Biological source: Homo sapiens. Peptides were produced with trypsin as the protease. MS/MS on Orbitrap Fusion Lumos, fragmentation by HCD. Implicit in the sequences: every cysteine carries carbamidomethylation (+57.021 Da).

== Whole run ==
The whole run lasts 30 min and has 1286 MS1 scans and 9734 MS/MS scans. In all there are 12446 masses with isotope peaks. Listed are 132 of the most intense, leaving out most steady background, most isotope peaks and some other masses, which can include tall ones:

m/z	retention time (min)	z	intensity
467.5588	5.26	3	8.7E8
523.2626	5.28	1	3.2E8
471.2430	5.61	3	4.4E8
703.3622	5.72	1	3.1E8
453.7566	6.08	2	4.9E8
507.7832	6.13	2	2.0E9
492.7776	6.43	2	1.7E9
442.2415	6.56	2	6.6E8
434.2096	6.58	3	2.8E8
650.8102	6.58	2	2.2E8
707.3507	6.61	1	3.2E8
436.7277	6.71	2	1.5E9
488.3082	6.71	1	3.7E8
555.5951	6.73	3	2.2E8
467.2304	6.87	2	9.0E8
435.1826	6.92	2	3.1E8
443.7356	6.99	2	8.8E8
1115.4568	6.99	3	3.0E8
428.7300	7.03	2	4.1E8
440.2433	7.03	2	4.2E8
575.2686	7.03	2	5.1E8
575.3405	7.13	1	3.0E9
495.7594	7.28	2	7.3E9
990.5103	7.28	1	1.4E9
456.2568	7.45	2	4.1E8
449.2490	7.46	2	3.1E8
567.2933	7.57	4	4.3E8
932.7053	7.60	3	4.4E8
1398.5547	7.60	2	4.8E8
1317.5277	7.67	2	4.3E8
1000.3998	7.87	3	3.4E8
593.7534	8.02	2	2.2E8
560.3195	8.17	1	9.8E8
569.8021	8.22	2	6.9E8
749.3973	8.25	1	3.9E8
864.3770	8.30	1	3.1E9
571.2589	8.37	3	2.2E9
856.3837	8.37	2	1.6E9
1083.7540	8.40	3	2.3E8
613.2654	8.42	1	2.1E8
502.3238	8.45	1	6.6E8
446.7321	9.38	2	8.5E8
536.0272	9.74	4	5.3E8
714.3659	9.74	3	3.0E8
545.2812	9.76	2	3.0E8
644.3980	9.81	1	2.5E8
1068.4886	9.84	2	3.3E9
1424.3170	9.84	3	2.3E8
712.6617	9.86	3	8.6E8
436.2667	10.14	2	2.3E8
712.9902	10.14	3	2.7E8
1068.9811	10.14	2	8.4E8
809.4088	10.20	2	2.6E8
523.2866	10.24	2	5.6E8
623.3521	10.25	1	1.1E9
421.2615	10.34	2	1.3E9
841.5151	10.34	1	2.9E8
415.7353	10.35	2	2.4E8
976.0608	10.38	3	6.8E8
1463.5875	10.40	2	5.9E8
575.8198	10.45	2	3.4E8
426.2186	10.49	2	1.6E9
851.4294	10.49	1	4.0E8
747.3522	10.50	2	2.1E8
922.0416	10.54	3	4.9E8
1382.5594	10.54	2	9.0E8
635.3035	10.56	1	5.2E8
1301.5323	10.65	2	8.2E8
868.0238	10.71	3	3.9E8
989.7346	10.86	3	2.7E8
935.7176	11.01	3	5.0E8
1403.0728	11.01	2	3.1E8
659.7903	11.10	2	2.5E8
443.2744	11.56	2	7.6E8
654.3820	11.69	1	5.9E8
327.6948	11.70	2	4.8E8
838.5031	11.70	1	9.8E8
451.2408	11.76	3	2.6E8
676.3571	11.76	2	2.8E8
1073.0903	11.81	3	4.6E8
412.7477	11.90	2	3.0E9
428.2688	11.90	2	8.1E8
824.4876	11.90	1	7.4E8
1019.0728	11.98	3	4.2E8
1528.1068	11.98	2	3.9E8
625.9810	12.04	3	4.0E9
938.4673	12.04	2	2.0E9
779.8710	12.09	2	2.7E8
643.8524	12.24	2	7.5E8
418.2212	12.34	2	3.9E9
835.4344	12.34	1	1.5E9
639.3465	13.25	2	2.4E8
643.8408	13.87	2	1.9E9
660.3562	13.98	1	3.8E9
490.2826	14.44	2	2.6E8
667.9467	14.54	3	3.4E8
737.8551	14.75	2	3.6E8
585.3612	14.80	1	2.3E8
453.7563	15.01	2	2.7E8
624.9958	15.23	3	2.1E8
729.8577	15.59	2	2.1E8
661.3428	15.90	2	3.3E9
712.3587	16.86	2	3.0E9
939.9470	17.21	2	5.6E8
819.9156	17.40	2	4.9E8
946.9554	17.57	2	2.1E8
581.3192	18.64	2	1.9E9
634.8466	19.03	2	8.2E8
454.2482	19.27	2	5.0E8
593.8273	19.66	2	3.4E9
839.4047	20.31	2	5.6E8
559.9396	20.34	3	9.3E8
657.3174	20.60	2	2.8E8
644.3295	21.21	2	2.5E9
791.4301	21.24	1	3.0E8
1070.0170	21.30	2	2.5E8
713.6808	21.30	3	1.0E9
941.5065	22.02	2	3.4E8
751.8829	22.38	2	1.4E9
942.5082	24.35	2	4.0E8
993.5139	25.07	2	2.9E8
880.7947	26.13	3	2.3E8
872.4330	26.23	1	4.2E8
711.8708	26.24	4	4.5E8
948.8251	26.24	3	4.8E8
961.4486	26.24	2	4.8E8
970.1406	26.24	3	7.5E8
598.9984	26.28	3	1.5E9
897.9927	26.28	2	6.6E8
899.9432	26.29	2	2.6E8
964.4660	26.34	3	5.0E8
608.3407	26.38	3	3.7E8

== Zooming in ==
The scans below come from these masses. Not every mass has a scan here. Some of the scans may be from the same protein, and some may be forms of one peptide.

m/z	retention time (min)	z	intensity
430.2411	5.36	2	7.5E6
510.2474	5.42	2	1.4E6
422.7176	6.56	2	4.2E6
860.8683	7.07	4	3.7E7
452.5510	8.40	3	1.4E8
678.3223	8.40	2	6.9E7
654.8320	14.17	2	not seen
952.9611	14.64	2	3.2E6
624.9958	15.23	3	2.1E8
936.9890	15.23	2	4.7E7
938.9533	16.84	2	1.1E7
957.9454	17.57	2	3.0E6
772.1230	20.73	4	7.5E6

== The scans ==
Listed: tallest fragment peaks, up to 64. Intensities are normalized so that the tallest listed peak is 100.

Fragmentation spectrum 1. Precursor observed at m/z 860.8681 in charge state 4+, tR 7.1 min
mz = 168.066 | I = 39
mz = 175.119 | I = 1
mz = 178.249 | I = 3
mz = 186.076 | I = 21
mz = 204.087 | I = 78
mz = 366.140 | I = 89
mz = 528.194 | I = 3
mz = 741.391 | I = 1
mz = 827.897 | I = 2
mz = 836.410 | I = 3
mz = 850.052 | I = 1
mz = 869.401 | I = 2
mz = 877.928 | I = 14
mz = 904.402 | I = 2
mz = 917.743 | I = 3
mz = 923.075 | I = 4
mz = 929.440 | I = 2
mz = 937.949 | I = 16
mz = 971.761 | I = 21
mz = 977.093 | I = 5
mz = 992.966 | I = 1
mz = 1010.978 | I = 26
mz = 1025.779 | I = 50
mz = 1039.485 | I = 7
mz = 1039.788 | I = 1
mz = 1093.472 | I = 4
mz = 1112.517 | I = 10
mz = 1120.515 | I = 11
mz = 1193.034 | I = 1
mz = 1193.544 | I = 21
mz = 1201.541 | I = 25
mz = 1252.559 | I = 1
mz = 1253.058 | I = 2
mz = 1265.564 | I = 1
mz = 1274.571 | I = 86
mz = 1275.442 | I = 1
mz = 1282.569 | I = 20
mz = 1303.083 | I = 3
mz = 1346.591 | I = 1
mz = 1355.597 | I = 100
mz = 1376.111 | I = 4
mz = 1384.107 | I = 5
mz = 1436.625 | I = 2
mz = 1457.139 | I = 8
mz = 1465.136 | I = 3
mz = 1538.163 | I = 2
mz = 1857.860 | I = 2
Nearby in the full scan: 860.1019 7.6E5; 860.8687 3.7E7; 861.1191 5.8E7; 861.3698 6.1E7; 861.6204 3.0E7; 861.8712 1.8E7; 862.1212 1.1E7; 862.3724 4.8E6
Potential peptides: unknown

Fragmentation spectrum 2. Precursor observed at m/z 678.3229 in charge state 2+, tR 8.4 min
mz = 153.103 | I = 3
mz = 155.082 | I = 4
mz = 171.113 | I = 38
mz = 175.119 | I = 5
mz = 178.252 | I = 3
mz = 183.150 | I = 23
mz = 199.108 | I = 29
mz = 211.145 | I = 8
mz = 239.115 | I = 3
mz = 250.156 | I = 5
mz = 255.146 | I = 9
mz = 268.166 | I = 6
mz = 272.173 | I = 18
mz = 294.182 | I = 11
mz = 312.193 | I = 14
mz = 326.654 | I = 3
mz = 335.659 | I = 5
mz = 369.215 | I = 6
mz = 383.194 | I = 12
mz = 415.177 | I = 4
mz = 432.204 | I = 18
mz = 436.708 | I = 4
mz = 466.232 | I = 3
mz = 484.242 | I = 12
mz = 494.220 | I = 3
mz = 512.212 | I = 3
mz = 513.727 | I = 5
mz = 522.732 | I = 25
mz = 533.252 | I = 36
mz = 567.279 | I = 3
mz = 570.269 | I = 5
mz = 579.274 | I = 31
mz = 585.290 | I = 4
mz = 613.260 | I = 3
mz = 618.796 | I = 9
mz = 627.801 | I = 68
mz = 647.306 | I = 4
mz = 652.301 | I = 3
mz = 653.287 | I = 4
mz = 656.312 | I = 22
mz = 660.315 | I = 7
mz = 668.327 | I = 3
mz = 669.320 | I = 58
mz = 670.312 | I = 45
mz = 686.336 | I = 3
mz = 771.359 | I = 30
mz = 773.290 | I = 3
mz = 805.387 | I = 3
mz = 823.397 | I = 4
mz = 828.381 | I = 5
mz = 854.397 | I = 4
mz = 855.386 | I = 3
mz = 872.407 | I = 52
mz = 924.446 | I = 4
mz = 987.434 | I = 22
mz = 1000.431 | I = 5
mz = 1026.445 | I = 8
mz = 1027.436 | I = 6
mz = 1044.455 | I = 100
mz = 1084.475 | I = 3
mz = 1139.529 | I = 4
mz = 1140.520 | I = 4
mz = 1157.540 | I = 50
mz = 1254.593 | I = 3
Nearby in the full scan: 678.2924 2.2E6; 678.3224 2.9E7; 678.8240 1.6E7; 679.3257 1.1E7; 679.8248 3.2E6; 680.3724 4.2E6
Potential peptides:
1) TPLGDTTHTCPR	99%
Peak identities: y9 at 1044.455; y11^2 at 627.801; p-H2O^2 at 669.320; y7 at 872.407; y10 at 1157.540; y5 at 670.312; a2 at 171.113; y4 at 533.252; y10^2 at 579.274; y6 at 771.359; b2 at 199.108; y9^2 at 522.732; internal PL-CO at 183.150; y8 at 987.434; y3 at 432.204; y2 at 272.173; b3 at 312.193; internal PLGD at 383.194; b5 at 484.242; b3-H2O at 294.182; y11-H2O^2 at 618.796; y2-NH3 at 255.146; y9-H2O at 1026.445; internal PL at 211.145; y9-NH3 at 1027.436; b4 at 369.215; internal PLG at 268.166; y10-H2O^2 at 570.269; y1 at 175.119; y9-H2O^2 at 513.727; y5-NH3 at 653.287; b8 at 823.397; b6 at 585.290; y7^2 at 436.708; y7-H2O at 854.397; y10-NH3 at 1140.520; b9 at 924.446; y10-H2O at 1139.529; y3-NH3 at 415.177; b5-H2O at 466.232; b10 at 1084.475; b6-H2O at 567.279; internal TH at 239.115; y11 at 1254.593; b8-H2O at 805.387; y7-NH3 at 855.386; b7-H2O at 668.327; y5-H2O at 652.301; y8^2 at 494.220; b7 at 686.336

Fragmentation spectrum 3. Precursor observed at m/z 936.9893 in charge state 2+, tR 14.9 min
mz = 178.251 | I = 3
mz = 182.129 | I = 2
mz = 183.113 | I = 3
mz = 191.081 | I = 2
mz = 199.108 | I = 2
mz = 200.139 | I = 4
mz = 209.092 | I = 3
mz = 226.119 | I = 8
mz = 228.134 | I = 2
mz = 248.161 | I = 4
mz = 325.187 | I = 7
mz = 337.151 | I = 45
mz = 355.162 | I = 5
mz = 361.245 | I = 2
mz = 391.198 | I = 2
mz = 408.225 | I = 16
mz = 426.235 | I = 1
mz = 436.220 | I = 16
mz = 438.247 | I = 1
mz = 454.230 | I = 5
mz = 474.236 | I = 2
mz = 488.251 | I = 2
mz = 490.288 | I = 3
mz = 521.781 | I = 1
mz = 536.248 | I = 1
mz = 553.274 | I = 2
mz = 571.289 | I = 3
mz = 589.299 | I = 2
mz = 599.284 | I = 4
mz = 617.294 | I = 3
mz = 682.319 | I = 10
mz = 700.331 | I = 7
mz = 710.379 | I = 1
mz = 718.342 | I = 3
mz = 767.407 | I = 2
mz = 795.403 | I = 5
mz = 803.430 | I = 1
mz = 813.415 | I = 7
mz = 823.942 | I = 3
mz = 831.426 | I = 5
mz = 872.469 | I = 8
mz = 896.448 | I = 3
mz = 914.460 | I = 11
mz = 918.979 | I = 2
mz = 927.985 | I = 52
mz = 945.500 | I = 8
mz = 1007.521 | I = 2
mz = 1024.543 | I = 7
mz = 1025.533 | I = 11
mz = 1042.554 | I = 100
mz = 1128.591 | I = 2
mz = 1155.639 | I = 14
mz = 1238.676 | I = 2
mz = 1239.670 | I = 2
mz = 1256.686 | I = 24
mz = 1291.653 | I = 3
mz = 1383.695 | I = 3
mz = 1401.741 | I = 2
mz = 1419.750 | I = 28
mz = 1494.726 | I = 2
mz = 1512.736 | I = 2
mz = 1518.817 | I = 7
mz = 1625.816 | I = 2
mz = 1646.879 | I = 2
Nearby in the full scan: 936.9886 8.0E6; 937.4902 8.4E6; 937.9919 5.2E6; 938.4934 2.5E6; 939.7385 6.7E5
Potential peptides:
1) EPQVYTLPPSRDELTK	99%
Peak identities: y9 at 1042.554; p-H2O^2 at 927.985; b3-H2O at 337.151; y12 at 1419.750; y11 at 1256.686; b4-H2O at 436.220; y10 at 1155.639; b9 at 1025.533; internal PPSRDE at 682.319; y8 at 945.500; y15^2 at 872.469; internal PQ at 226.119; y9-H2O at 1024.543; b14^2 at 813.415; b6-H2O at 700.331; y13 at 1518.817; internal PQV at 325.187; b7 at 831.426; b3 at 355.162; b4 at 454.230; y2 at 248.161; b5-H2O at 599.284; internal QV-CO at 200.139; y4 at 490.288; b6 at 718.342; b12 at 1383.695; b2-H2O at 209.092; b5 at 617.294; y14^2 at 823.942; y12-H2O at 1401.741; b14 at 1625.816; internal PPSRD at 553.274; y14 at 1646.879; internal PQVY at 488.251; internal QV at 228.134; a5 at 589.299; b13 at 1512.736; b13-H2O at 1494.726; y11-NH3 at 1239.670; internal QVY at 391.198; a2 at 199.108; y11-H2O at 1238.676; b9-H2O at 1007.521; y3 at 361.245; internal PPSR at 438.247; y9^2 at 521.781; a4 at 426.235; a7 at 803.430; y12^2 at 710.379

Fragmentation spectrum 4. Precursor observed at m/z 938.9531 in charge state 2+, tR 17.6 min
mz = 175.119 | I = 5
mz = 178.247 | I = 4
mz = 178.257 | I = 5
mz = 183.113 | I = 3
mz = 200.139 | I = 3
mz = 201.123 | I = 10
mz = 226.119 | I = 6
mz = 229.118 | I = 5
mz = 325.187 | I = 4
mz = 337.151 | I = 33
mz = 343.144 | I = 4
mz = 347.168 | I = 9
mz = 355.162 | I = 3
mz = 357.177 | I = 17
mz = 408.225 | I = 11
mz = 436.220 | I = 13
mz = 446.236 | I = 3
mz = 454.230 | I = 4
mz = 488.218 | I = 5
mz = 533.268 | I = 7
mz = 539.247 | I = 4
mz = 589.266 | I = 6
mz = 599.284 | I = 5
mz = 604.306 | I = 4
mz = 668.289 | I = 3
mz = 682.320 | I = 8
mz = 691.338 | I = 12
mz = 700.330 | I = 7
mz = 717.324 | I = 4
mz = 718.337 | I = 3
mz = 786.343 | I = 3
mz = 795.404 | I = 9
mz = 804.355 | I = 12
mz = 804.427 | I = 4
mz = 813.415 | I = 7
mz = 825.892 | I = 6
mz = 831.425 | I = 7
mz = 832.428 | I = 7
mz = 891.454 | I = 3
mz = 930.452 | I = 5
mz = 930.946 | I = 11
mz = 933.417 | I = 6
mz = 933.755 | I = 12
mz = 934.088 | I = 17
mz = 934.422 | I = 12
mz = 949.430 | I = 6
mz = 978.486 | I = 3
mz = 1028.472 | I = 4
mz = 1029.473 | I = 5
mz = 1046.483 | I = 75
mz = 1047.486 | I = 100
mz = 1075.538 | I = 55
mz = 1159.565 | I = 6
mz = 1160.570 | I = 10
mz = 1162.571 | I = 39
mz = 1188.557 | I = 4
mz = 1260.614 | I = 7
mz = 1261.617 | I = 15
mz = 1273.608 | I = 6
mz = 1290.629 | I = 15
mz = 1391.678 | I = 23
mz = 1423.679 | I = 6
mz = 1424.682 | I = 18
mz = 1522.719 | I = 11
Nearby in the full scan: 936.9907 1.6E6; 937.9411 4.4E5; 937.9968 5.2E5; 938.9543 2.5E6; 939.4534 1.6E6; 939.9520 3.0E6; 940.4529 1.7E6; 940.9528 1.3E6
Potential peptides:
1) EPQVYTLPPSQEEMTK	90%
Peak identities: y9 at 1046.483; b3-H2O at 337.151; b4-H2O at 436.220; b7-H2O at 813.415; b7 iso1 at 832.428; b7 at 831.425; b6-H2O at 700.330; y11 at 1260.614; y10 at 1159.565; y8 at 949.430; y12 at 1423.679; y9-H2O iso1 at 1029.473; b5-H2O at 599.284; b4 at 454.230; internal PQV at 325.187; internal PPSQE at 539.247; y9-H2O at 1028.472; internal PPSQEE at 668.289; b3 at 355.162; b6 at 718.337

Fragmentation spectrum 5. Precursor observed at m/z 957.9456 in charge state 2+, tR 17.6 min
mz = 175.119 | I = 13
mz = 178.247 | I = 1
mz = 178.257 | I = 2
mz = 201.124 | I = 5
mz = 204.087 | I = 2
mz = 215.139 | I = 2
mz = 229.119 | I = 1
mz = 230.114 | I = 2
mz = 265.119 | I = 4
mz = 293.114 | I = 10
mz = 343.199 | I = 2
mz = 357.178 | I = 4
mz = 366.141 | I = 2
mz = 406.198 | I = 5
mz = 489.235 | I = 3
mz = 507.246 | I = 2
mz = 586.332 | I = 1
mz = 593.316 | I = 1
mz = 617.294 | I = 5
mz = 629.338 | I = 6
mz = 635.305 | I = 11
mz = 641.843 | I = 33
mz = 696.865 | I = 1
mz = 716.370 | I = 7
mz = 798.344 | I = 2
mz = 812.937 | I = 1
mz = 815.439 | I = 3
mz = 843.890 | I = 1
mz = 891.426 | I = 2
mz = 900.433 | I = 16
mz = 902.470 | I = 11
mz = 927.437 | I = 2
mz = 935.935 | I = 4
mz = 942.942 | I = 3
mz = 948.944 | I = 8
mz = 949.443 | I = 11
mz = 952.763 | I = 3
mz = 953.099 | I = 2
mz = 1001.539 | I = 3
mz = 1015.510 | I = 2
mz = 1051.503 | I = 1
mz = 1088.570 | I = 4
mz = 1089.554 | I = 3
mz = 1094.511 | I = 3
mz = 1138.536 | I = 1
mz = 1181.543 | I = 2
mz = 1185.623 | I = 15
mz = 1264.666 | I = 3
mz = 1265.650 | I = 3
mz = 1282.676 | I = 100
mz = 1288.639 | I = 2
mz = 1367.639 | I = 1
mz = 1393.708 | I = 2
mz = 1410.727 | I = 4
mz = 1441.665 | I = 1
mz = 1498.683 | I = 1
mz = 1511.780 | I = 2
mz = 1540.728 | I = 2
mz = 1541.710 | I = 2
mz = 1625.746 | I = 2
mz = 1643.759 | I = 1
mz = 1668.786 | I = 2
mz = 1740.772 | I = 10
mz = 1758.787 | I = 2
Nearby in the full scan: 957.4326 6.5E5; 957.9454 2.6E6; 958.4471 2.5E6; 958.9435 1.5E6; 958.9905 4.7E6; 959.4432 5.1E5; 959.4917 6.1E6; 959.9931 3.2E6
Potential peptides: none found

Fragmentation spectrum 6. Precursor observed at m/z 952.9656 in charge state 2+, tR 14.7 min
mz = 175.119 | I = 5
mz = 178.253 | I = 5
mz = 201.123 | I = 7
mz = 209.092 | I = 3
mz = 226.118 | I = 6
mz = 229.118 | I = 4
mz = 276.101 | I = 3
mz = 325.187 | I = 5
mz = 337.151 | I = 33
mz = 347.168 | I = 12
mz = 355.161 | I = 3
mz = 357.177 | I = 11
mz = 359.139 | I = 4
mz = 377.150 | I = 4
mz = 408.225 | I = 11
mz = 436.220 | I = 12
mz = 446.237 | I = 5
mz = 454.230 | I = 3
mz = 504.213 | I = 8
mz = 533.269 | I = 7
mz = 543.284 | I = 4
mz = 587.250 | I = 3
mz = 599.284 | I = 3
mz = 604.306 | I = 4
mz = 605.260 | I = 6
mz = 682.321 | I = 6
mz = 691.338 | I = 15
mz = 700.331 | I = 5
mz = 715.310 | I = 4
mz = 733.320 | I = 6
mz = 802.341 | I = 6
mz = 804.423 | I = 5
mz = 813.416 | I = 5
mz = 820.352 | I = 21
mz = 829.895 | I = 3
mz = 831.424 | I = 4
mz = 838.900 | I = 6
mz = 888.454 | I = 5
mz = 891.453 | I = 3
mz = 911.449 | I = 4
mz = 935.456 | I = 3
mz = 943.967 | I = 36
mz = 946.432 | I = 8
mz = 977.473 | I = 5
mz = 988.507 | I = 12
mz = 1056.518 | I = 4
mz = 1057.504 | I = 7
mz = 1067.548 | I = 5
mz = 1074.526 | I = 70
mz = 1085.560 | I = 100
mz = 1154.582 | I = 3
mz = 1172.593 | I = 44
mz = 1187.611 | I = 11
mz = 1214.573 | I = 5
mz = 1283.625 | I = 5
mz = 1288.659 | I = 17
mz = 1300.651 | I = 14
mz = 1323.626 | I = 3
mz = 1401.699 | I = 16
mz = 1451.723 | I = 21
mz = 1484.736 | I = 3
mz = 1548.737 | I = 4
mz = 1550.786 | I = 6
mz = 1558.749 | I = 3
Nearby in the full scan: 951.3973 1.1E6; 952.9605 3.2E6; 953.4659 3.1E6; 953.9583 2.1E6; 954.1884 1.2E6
Potential peptides:
1) EPQVYTLPPSQE[Methyl]E[Methyl]MTK	30%
Peak identities: y9 at 1074.526; p-H2O^2 at 943.967; b3-H2O at 337.151; y12 at 1451.723; y11 at 1288.659; b4-H2O at 436.220; y10 at 1187.611; y9-NH3 at 1057.504; y13 at 1550.786; b6-H2O at 700.331; y15^2 at 888.454; y8 at 977.473; internal PQV at 325.187; b7-H2O at 813.416; y9-H2O at 1056.518; b8-NH3 at 911.449; b7 at 831.424; b3 at 355.161; b4 at 454.230; b5-H2O at 599.284; b2-H2O at 209.092

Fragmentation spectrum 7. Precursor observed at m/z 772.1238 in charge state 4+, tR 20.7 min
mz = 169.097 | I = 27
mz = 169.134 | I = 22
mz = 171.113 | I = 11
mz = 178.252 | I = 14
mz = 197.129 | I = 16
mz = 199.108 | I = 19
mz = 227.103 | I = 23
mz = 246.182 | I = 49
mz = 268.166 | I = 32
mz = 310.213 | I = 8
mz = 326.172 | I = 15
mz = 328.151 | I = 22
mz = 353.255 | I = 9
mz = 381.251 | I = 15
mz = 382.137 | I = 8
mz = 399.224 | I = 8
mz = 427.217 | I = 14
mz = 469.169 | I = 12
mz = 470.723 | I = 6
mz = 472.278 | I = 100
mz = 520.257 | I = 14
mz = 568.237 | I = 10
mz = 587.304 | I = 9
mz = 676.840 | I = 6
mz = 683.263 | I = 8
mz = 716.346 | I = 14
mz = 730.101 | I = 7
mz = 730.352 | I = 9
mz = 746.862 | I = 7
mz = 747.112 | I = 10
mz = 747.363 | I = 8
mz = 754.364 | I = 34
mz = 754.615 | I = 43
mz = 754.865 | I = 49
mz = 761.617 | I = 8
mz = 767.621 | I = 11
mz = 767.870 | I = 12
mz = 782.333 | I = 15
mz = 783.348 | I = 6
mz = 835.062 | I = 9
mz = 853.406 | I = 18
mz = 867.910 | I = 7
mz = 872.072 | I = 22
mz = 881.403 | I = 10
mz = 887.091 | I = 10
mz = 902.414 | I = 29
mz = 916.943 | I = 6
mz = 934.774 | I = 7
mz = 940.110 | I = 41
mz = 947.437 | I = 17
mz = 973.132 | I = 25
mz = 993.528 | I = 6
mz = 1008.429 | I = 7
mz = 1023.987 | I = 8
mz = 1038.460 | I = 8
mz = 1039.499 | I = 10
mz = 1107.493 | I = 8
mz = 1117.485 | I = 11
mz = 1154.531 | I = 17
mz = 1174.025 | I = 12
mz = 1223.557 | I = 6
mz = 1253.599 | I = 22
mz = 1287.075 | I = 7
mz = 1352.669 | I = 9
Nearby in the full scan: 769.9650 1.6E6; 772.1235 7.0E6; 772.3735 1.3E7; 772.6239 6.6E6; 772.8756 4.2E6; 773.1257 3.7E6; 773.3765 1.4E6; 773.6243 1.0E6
Potential peptides: unknown

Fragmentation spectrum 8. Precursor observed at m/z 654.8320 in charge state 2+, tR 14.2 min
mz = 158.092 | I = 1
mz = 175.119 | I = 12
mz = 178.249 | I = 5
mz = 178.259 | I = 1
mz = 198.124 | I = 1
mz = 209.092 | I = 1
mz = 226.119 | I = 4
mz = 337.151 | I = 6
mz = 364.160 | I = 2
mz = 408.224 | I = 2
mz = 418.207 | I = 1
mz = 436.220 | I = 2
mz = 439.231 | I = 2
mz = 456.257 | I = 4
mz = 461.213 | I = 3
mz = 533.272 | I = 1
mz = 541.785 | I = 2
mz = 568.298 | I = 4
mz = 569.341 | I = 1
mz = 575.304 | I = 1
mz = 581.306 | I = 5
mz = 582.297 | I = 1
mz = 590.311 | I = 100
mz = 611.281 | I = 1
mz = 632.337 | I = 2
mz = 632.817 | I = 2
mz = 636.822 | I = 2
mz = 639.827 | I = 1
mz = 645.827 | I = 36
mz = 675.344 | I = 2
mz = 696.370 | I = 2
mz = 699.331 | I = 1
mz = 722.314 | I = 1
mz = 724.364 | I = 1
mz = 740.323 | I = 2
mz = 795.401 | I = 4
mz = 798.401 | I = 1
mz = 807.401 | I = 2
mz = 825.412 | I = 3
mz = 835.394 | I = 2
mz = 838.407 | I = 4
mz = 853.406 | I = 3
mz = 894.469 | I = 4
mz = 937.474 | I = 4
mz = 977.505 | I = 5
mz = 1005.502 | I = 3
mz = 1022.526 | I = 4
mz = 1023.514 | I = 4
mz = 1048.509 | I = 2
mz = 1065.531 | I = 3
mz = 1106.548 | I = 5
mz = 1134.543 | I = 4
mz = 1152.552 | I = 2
Potential peptides: no reliable match

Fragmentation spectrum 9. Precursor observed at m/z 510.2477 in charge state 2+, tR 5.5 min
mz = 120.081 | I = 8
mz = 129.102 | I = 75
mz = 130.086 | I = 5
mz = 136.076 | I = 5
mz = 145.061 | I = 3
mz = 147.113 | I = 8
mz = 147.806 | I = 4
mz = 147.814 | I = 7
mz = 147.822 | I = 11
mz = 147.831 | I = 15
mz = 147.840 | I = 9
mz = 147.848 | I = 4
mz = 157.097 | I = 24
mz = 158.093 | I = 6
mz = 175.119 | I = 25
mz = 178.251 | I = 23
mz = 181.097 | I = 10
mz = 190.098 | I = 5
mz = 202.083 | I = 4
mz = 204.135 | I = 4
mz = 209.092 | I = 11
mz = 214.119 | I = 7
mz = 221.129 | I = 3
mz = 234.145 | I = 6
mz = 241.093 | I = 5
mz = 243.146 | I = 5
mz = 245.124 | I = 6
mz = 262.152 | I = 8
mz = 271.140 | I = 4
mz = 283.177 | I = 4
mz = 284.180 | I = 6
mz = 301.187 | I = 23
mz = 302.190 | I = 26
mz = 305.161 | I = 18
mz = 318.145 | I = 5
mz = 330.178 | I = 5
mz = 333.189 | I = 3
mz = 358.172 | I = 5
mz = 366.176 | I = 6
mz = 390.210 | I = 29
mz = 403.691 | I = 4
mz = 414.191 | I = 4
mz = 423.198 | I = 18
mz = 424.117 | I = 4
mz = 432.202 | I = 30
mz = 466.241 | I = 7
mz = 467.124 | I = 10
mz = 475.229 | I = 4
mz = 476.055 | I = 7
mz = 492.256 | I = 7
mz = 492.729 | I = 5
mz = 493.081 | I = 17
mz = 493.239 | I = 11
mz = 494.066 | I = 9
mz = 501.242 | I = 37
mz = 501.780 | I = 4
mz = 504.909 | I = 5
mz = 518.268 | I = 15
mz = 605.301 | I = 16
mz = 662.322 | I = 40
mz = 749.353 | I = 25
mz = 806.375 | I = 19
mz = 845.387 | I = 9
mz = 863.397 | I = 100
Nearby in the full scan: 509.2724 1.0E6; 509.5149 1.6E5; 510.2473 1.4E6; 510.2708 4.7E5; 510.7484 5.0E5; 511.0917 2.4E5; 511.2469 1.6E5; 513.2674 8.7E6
Potential peptides:
1) GVGGSNTNWK	98%
Peak identities: y8 at 863.397; a2 at 129.102; y5 at 662.322; p-H2O^2 at 501.242; y8^2 at 432.202; y6 at 749.353; b2 at 157.097; y7 at 806.375; y8-H2O^2 at 423.198; y8-H2O at 845.387; y1 at 147.113; b3 at 214.119; y6-H2O^2 at 366.176; a4 at 243.146; y1-NH3 at 130.086; a5 at 330.178; b5 at 358.172; internal SN at 202.083; b4 at 271.140; y7^2 at 403.691; internal GS at 145.061; y2 at 333.189

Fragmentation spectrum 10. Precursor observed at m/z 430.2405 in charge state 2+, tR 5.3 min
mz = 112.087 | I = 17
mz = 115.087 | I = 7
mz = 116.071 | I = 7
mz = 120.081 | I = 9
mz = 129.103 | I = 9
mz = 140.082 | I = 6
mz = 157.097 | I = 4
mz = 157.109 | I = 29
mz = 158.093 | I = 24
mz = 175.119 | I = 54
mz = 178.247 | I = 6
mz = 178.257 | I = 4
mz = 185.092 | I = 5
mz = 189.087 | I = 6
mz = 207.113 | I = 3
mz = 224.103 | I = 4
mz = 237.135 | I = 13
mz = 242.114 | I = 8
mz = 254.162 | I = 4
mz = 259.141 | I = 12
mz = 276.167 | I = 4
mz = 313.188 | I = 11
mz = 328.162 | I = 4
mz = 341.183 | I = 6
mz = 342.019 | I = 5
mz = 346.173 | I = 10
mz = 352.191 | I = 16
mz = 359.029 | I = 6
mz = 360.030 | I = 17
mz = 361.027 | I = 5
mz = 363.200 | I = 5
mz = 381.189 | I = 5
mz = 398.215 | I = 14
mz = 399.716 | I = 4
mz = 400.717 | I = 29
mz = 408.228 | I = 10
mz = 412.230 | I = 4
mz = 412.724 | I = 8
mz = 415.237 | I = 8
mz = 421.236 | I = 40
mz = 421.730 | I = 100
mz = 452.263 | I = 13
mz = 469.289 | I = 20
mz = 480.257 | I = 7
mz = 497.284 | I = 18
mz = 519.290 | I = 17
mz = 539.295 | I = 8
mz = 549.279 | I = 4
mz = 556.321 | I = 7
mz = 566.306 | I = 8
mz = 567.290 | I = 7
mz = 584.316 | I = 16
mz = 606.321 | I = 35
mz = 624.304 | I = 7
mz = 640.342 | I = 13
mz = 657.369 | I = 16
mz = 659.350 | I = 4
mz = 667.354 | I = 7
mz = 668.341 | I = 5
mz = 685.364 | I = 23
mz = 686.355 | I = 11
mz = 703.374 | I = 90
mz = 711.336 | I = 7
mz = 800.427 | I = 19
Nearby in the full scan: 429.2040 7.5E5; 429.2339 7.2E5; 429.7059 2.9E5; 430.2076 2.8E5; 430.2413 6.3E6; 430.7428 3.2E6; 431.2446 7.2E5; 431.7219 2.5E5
Potential peptides: no confident match

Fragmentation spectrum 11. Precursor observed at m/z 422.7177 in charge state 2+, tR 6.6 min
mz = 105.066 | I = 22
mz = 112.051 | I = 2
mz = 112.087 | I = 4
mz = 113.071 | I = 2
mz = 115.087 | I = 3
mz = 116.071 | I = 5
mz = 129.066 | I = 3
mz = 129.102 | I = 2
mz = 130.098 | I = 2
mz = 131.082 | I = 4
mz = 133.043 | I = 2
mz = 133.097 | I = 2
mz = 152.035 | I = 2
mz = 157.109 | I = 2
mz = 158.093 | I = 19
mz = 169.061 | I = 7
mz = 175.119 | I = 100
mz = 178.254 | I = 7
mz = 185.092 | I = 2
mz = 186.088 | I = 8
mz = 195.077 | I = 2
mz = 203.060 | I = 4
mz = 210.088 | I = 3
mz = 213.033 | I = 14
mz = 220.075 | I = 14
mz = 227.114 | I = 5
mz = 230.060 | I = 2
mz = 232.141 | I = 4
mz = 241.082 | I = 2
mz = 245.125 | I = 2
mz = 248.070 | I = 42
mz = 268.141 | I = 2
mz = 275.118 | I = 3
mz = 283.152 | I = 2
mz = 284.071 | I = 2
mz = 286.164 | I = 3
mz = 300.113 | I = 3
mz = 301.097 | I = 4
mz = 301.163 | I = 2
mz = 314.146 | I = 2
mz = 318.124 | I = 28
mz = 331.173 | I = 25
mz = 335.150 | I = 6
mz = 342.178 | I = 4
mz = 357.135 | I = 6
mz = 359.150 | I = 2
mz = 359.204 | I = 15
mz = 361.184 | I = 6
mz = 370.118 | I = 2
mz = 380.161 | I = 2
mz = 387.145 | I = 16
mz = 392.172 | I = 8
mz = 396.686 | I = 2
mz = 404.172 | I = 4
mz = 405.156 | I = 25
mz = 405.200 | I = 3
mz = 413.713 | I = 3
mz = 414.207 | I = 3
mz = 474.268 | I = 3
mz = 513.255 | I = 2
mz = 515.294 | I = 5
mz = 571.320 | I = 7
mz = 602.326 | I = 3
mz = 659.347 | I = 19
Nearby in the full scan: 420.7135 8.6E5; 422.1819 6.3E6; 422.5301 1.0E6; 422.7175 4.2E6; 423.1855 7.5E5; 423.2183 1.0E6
Potential peptides:
1) GQGSGVPSR	98%
Peak identities: y1 at 175.119; y7 at 659.347; a2 at 158.093; y3 at 359.204; b2 at 186.088; b2-NH3 at 169.061; y5 at 515.294; imm. R-NH3 at 112.087; y3-NH3 at 342.178; y6 at 602.326; p-NH3^2 at 414.207; p-H2O^2 at 413.713; y2-NH3 at 245.125; y1-H2O at 157.109

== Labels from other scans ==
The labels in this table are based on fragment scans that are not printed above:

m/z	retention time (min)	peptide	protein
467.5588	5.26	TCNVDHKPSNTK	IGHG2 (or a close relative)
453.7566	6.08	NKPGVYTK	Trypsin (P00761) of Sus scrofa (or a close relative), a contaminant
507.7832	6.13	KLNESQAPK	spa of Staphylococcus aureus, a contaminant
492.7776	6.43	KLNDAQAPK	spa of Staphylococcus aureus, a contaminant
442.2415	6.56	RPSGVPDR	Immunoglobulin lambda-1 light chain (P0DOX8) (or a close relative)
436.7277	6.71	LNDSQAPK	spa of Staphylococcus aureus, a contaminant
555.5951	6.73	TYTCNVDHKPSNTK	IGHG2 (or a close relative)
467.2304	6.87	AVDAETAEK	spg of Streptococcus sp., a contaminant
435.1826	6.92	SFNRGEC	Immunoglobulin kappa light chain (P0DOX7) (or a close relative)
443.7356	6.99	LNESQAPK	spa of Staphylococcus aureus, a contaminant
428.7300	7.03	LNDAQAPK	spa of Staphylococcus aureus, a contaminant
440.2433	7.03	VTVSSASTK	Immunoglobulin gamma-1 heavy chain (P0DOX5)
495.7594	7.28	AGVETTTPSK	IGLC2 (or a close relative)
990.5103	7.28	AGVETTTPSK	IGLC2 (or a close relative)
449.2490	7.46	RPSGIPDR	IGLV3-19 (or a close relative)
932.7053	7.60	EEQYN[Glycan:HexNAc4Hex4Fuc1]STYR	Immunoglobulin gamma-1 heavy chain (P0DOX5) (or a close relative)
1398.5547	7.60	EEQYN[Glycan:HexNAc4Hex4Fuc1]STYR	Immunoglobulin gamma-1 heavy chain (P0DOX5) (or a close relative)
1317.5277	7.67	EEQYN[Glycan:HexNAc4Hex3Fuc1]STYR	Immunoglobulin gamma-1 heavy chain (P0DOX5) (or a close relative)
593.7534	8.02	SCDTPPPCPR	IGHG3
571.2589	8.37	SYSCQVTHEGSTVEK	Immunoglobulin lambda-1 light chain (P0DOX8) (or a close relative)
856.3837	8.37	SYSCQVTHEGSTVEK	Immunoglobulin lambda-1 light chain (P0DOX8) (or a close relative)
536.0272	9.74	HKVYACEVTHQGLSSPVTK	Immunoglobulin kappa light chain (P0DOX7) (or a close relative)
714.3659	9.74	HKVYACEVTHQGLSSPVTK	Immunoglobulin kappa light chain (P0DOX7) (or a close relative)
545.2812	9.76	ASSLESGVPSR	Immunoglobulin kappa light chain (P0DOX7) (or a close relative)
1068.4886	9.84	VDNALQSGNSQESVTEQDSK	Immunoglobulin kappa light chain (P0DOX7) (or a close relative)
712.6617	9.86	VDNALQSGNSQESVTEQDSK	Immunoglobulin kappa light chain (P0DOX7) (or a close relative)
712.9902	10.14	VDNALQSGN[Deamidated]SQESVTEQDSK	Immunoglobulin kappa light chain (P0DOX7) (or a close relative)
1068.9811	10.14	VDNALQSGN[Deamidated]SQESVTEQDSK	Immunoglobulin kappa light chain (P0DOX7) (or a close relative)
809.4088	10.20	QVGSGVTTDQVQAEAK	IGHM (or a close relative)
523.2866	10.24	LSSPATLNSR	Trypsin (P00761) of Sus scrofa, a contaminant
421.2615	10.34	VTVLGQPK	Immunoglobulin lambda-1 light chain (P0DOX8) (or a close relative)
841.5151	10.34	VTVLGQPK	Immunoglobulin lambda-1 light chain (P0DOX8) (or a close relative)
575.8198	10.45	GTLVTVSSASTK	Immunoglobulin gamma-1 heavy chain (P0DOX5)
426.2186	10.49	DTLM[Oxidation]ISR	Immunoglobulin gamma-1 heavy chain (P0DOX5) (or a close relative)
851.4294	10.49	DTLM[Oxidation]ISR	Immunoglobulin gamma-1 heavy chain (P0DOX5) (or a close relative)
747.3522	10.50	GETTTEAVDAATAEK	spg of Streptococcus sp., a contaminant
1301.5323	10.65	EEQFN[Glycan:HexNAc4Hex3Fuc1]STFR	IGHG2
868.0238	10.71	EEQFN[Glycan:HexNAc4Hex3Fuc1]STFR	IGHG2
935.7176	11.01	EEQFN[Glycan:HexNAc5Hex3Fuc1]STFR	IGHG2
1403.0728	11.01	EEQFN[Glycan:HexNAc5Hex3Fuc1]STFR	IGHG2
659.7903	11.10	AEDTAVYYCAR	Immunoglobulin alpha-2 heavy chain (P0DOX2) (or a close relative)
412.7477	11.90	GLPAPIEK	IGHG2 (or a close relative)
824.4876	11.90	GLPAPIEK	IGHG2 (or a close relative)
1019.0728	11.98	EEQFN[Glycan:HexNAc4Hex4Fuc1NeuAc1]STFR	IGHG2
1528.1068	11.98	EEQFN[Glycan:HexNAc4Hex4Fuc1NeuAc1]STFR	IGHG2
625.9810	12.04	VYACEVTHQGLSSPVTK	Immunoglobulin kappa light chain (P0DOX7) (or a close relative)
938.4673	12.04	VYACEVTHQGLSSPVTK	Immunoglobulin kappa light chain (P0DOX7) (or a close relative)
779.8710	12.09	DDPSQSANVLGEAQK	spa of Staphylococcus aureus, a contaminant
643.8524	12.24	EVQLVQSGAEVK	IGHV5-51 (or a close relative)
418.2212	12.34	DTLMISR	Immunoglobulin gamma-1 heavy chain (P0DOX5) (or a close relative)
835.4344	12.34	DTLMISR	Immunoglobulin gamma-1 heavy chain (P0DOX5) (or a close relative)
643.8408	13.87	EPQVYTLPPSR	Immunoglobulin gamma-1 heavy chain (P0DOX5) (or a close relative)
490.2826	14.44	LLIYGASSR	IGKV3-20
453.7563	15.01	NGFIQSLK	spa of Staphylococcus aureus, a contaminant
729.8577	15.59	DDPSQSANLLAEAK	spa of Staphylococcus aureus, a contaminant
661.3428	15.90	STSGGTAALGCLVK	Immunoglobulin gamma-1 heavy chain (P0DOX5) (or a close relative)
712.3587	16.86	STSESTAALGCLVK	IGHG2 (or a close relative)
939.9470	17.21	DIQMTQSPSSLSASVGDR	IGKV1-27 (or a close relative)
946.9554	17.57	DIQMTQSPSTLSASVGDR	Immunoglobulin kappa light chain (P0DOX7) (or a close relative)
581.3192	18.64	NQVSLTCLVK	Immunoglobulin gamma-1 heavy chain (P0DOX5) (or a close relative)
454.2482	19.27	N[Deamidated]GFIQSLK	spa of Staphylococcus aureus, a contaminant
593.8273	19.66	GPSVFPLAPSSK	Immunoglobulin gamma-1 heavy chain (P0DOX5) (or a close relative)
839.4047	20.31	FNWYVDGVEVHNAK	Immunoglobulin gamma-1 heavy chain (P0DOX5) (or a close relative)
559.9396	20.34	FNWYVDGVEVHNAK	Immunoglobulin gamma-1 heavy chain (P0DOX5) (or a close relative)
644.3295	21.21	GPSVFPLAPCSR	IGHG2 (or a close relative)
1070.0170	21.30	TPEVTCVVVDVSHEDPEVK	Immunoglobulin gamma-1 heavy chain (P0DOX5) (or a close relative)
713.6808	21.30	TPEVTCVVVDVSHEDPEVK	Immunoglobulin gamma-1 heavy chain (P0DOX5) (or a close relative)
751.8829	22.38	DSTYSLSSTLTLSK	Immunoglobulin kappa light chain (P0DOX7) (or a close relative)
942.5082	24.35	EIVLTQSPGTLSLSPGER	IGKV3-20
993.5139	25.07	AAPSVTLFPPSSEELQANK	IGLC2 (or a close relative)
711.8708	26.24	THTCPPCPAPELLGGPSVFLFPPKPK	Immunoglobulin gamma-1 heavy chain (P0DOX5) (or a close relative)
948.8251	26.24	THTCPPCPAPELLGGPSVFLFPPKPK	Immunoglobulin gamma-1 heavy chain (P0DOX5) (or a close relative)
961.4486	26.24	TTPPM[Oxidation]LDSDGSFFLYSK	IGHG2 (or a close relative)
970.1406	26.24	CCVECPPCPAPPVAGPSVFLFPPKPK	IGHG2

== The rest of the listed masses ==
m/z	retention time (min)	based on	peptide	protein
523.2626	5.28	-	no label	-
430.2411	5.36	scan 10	no label	-
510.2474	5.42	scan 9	GVGGSNTNWK	RPA1
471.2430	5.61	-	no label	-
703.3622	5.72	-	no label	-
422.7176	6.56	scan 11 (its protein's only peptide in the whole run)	GQGSGVPSR	IGLV5-37 (or a close relative) (rests on one peptide)
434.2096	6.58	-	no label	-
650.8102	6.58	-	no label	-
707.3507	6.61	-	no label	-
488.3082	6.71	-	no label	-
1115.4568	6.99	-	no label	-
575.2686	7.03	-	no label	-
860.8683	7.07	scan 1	no label	-
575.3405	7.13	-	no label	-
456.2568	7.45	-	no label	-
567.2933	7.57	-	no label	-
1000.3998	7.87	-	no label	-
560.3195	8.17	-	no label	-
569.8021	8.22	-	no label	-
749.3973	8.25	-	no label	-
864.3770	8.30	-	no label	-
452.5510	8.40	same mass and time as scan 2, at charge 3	TPLGDTTHTCPR	IGHG3
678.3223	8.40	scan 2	TPLGDTTHTCPR	IGHG3
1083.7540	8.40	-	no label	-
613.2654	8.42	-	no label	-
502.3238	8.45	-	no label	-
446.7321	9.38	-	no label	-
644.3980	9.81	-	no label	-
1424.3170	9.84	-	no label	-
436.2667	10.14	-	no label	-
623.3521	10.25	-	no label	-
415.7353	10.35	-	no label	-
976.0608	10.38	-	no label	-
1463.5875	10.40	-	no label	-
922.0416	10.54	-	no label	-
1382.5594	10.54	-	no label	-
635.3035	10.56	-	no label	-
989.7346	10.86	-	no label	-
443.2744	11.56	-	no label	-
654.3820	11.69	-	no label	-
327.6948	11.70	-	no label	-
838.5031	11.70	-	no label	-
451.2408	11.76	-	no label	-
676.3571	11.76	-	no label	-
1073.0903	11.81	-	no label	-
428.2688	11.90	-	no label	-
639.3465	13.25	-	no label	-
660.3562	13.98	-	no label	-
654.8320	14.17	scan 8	no label	-
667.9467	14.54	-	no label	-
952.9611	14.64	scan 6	EPQVYTLPPSQE[Methyl]E[Methyl]MTK (only a guess)	IGHG4, if the peptide is right
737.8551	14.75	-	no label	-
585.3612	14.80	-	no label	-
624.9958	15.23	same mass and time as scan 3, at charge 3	EPQVYTLPPSRDELTK	Immunoglobulin gamma-1 heavy chain (P0DOX5) (or a close relative)
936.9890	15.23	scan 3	EPQVYTLPPSRDELTK	Immunoglobulin gamma-1 heavy chain (P0DOX5) (or a close relative)
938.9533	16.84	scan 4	EPQVYTLPPSQEEMTK	IGHG4
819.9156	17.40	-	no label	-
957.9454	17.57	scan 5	no label	-
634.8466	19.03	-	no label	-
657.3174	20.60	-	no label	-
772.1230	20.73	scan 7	no label	-
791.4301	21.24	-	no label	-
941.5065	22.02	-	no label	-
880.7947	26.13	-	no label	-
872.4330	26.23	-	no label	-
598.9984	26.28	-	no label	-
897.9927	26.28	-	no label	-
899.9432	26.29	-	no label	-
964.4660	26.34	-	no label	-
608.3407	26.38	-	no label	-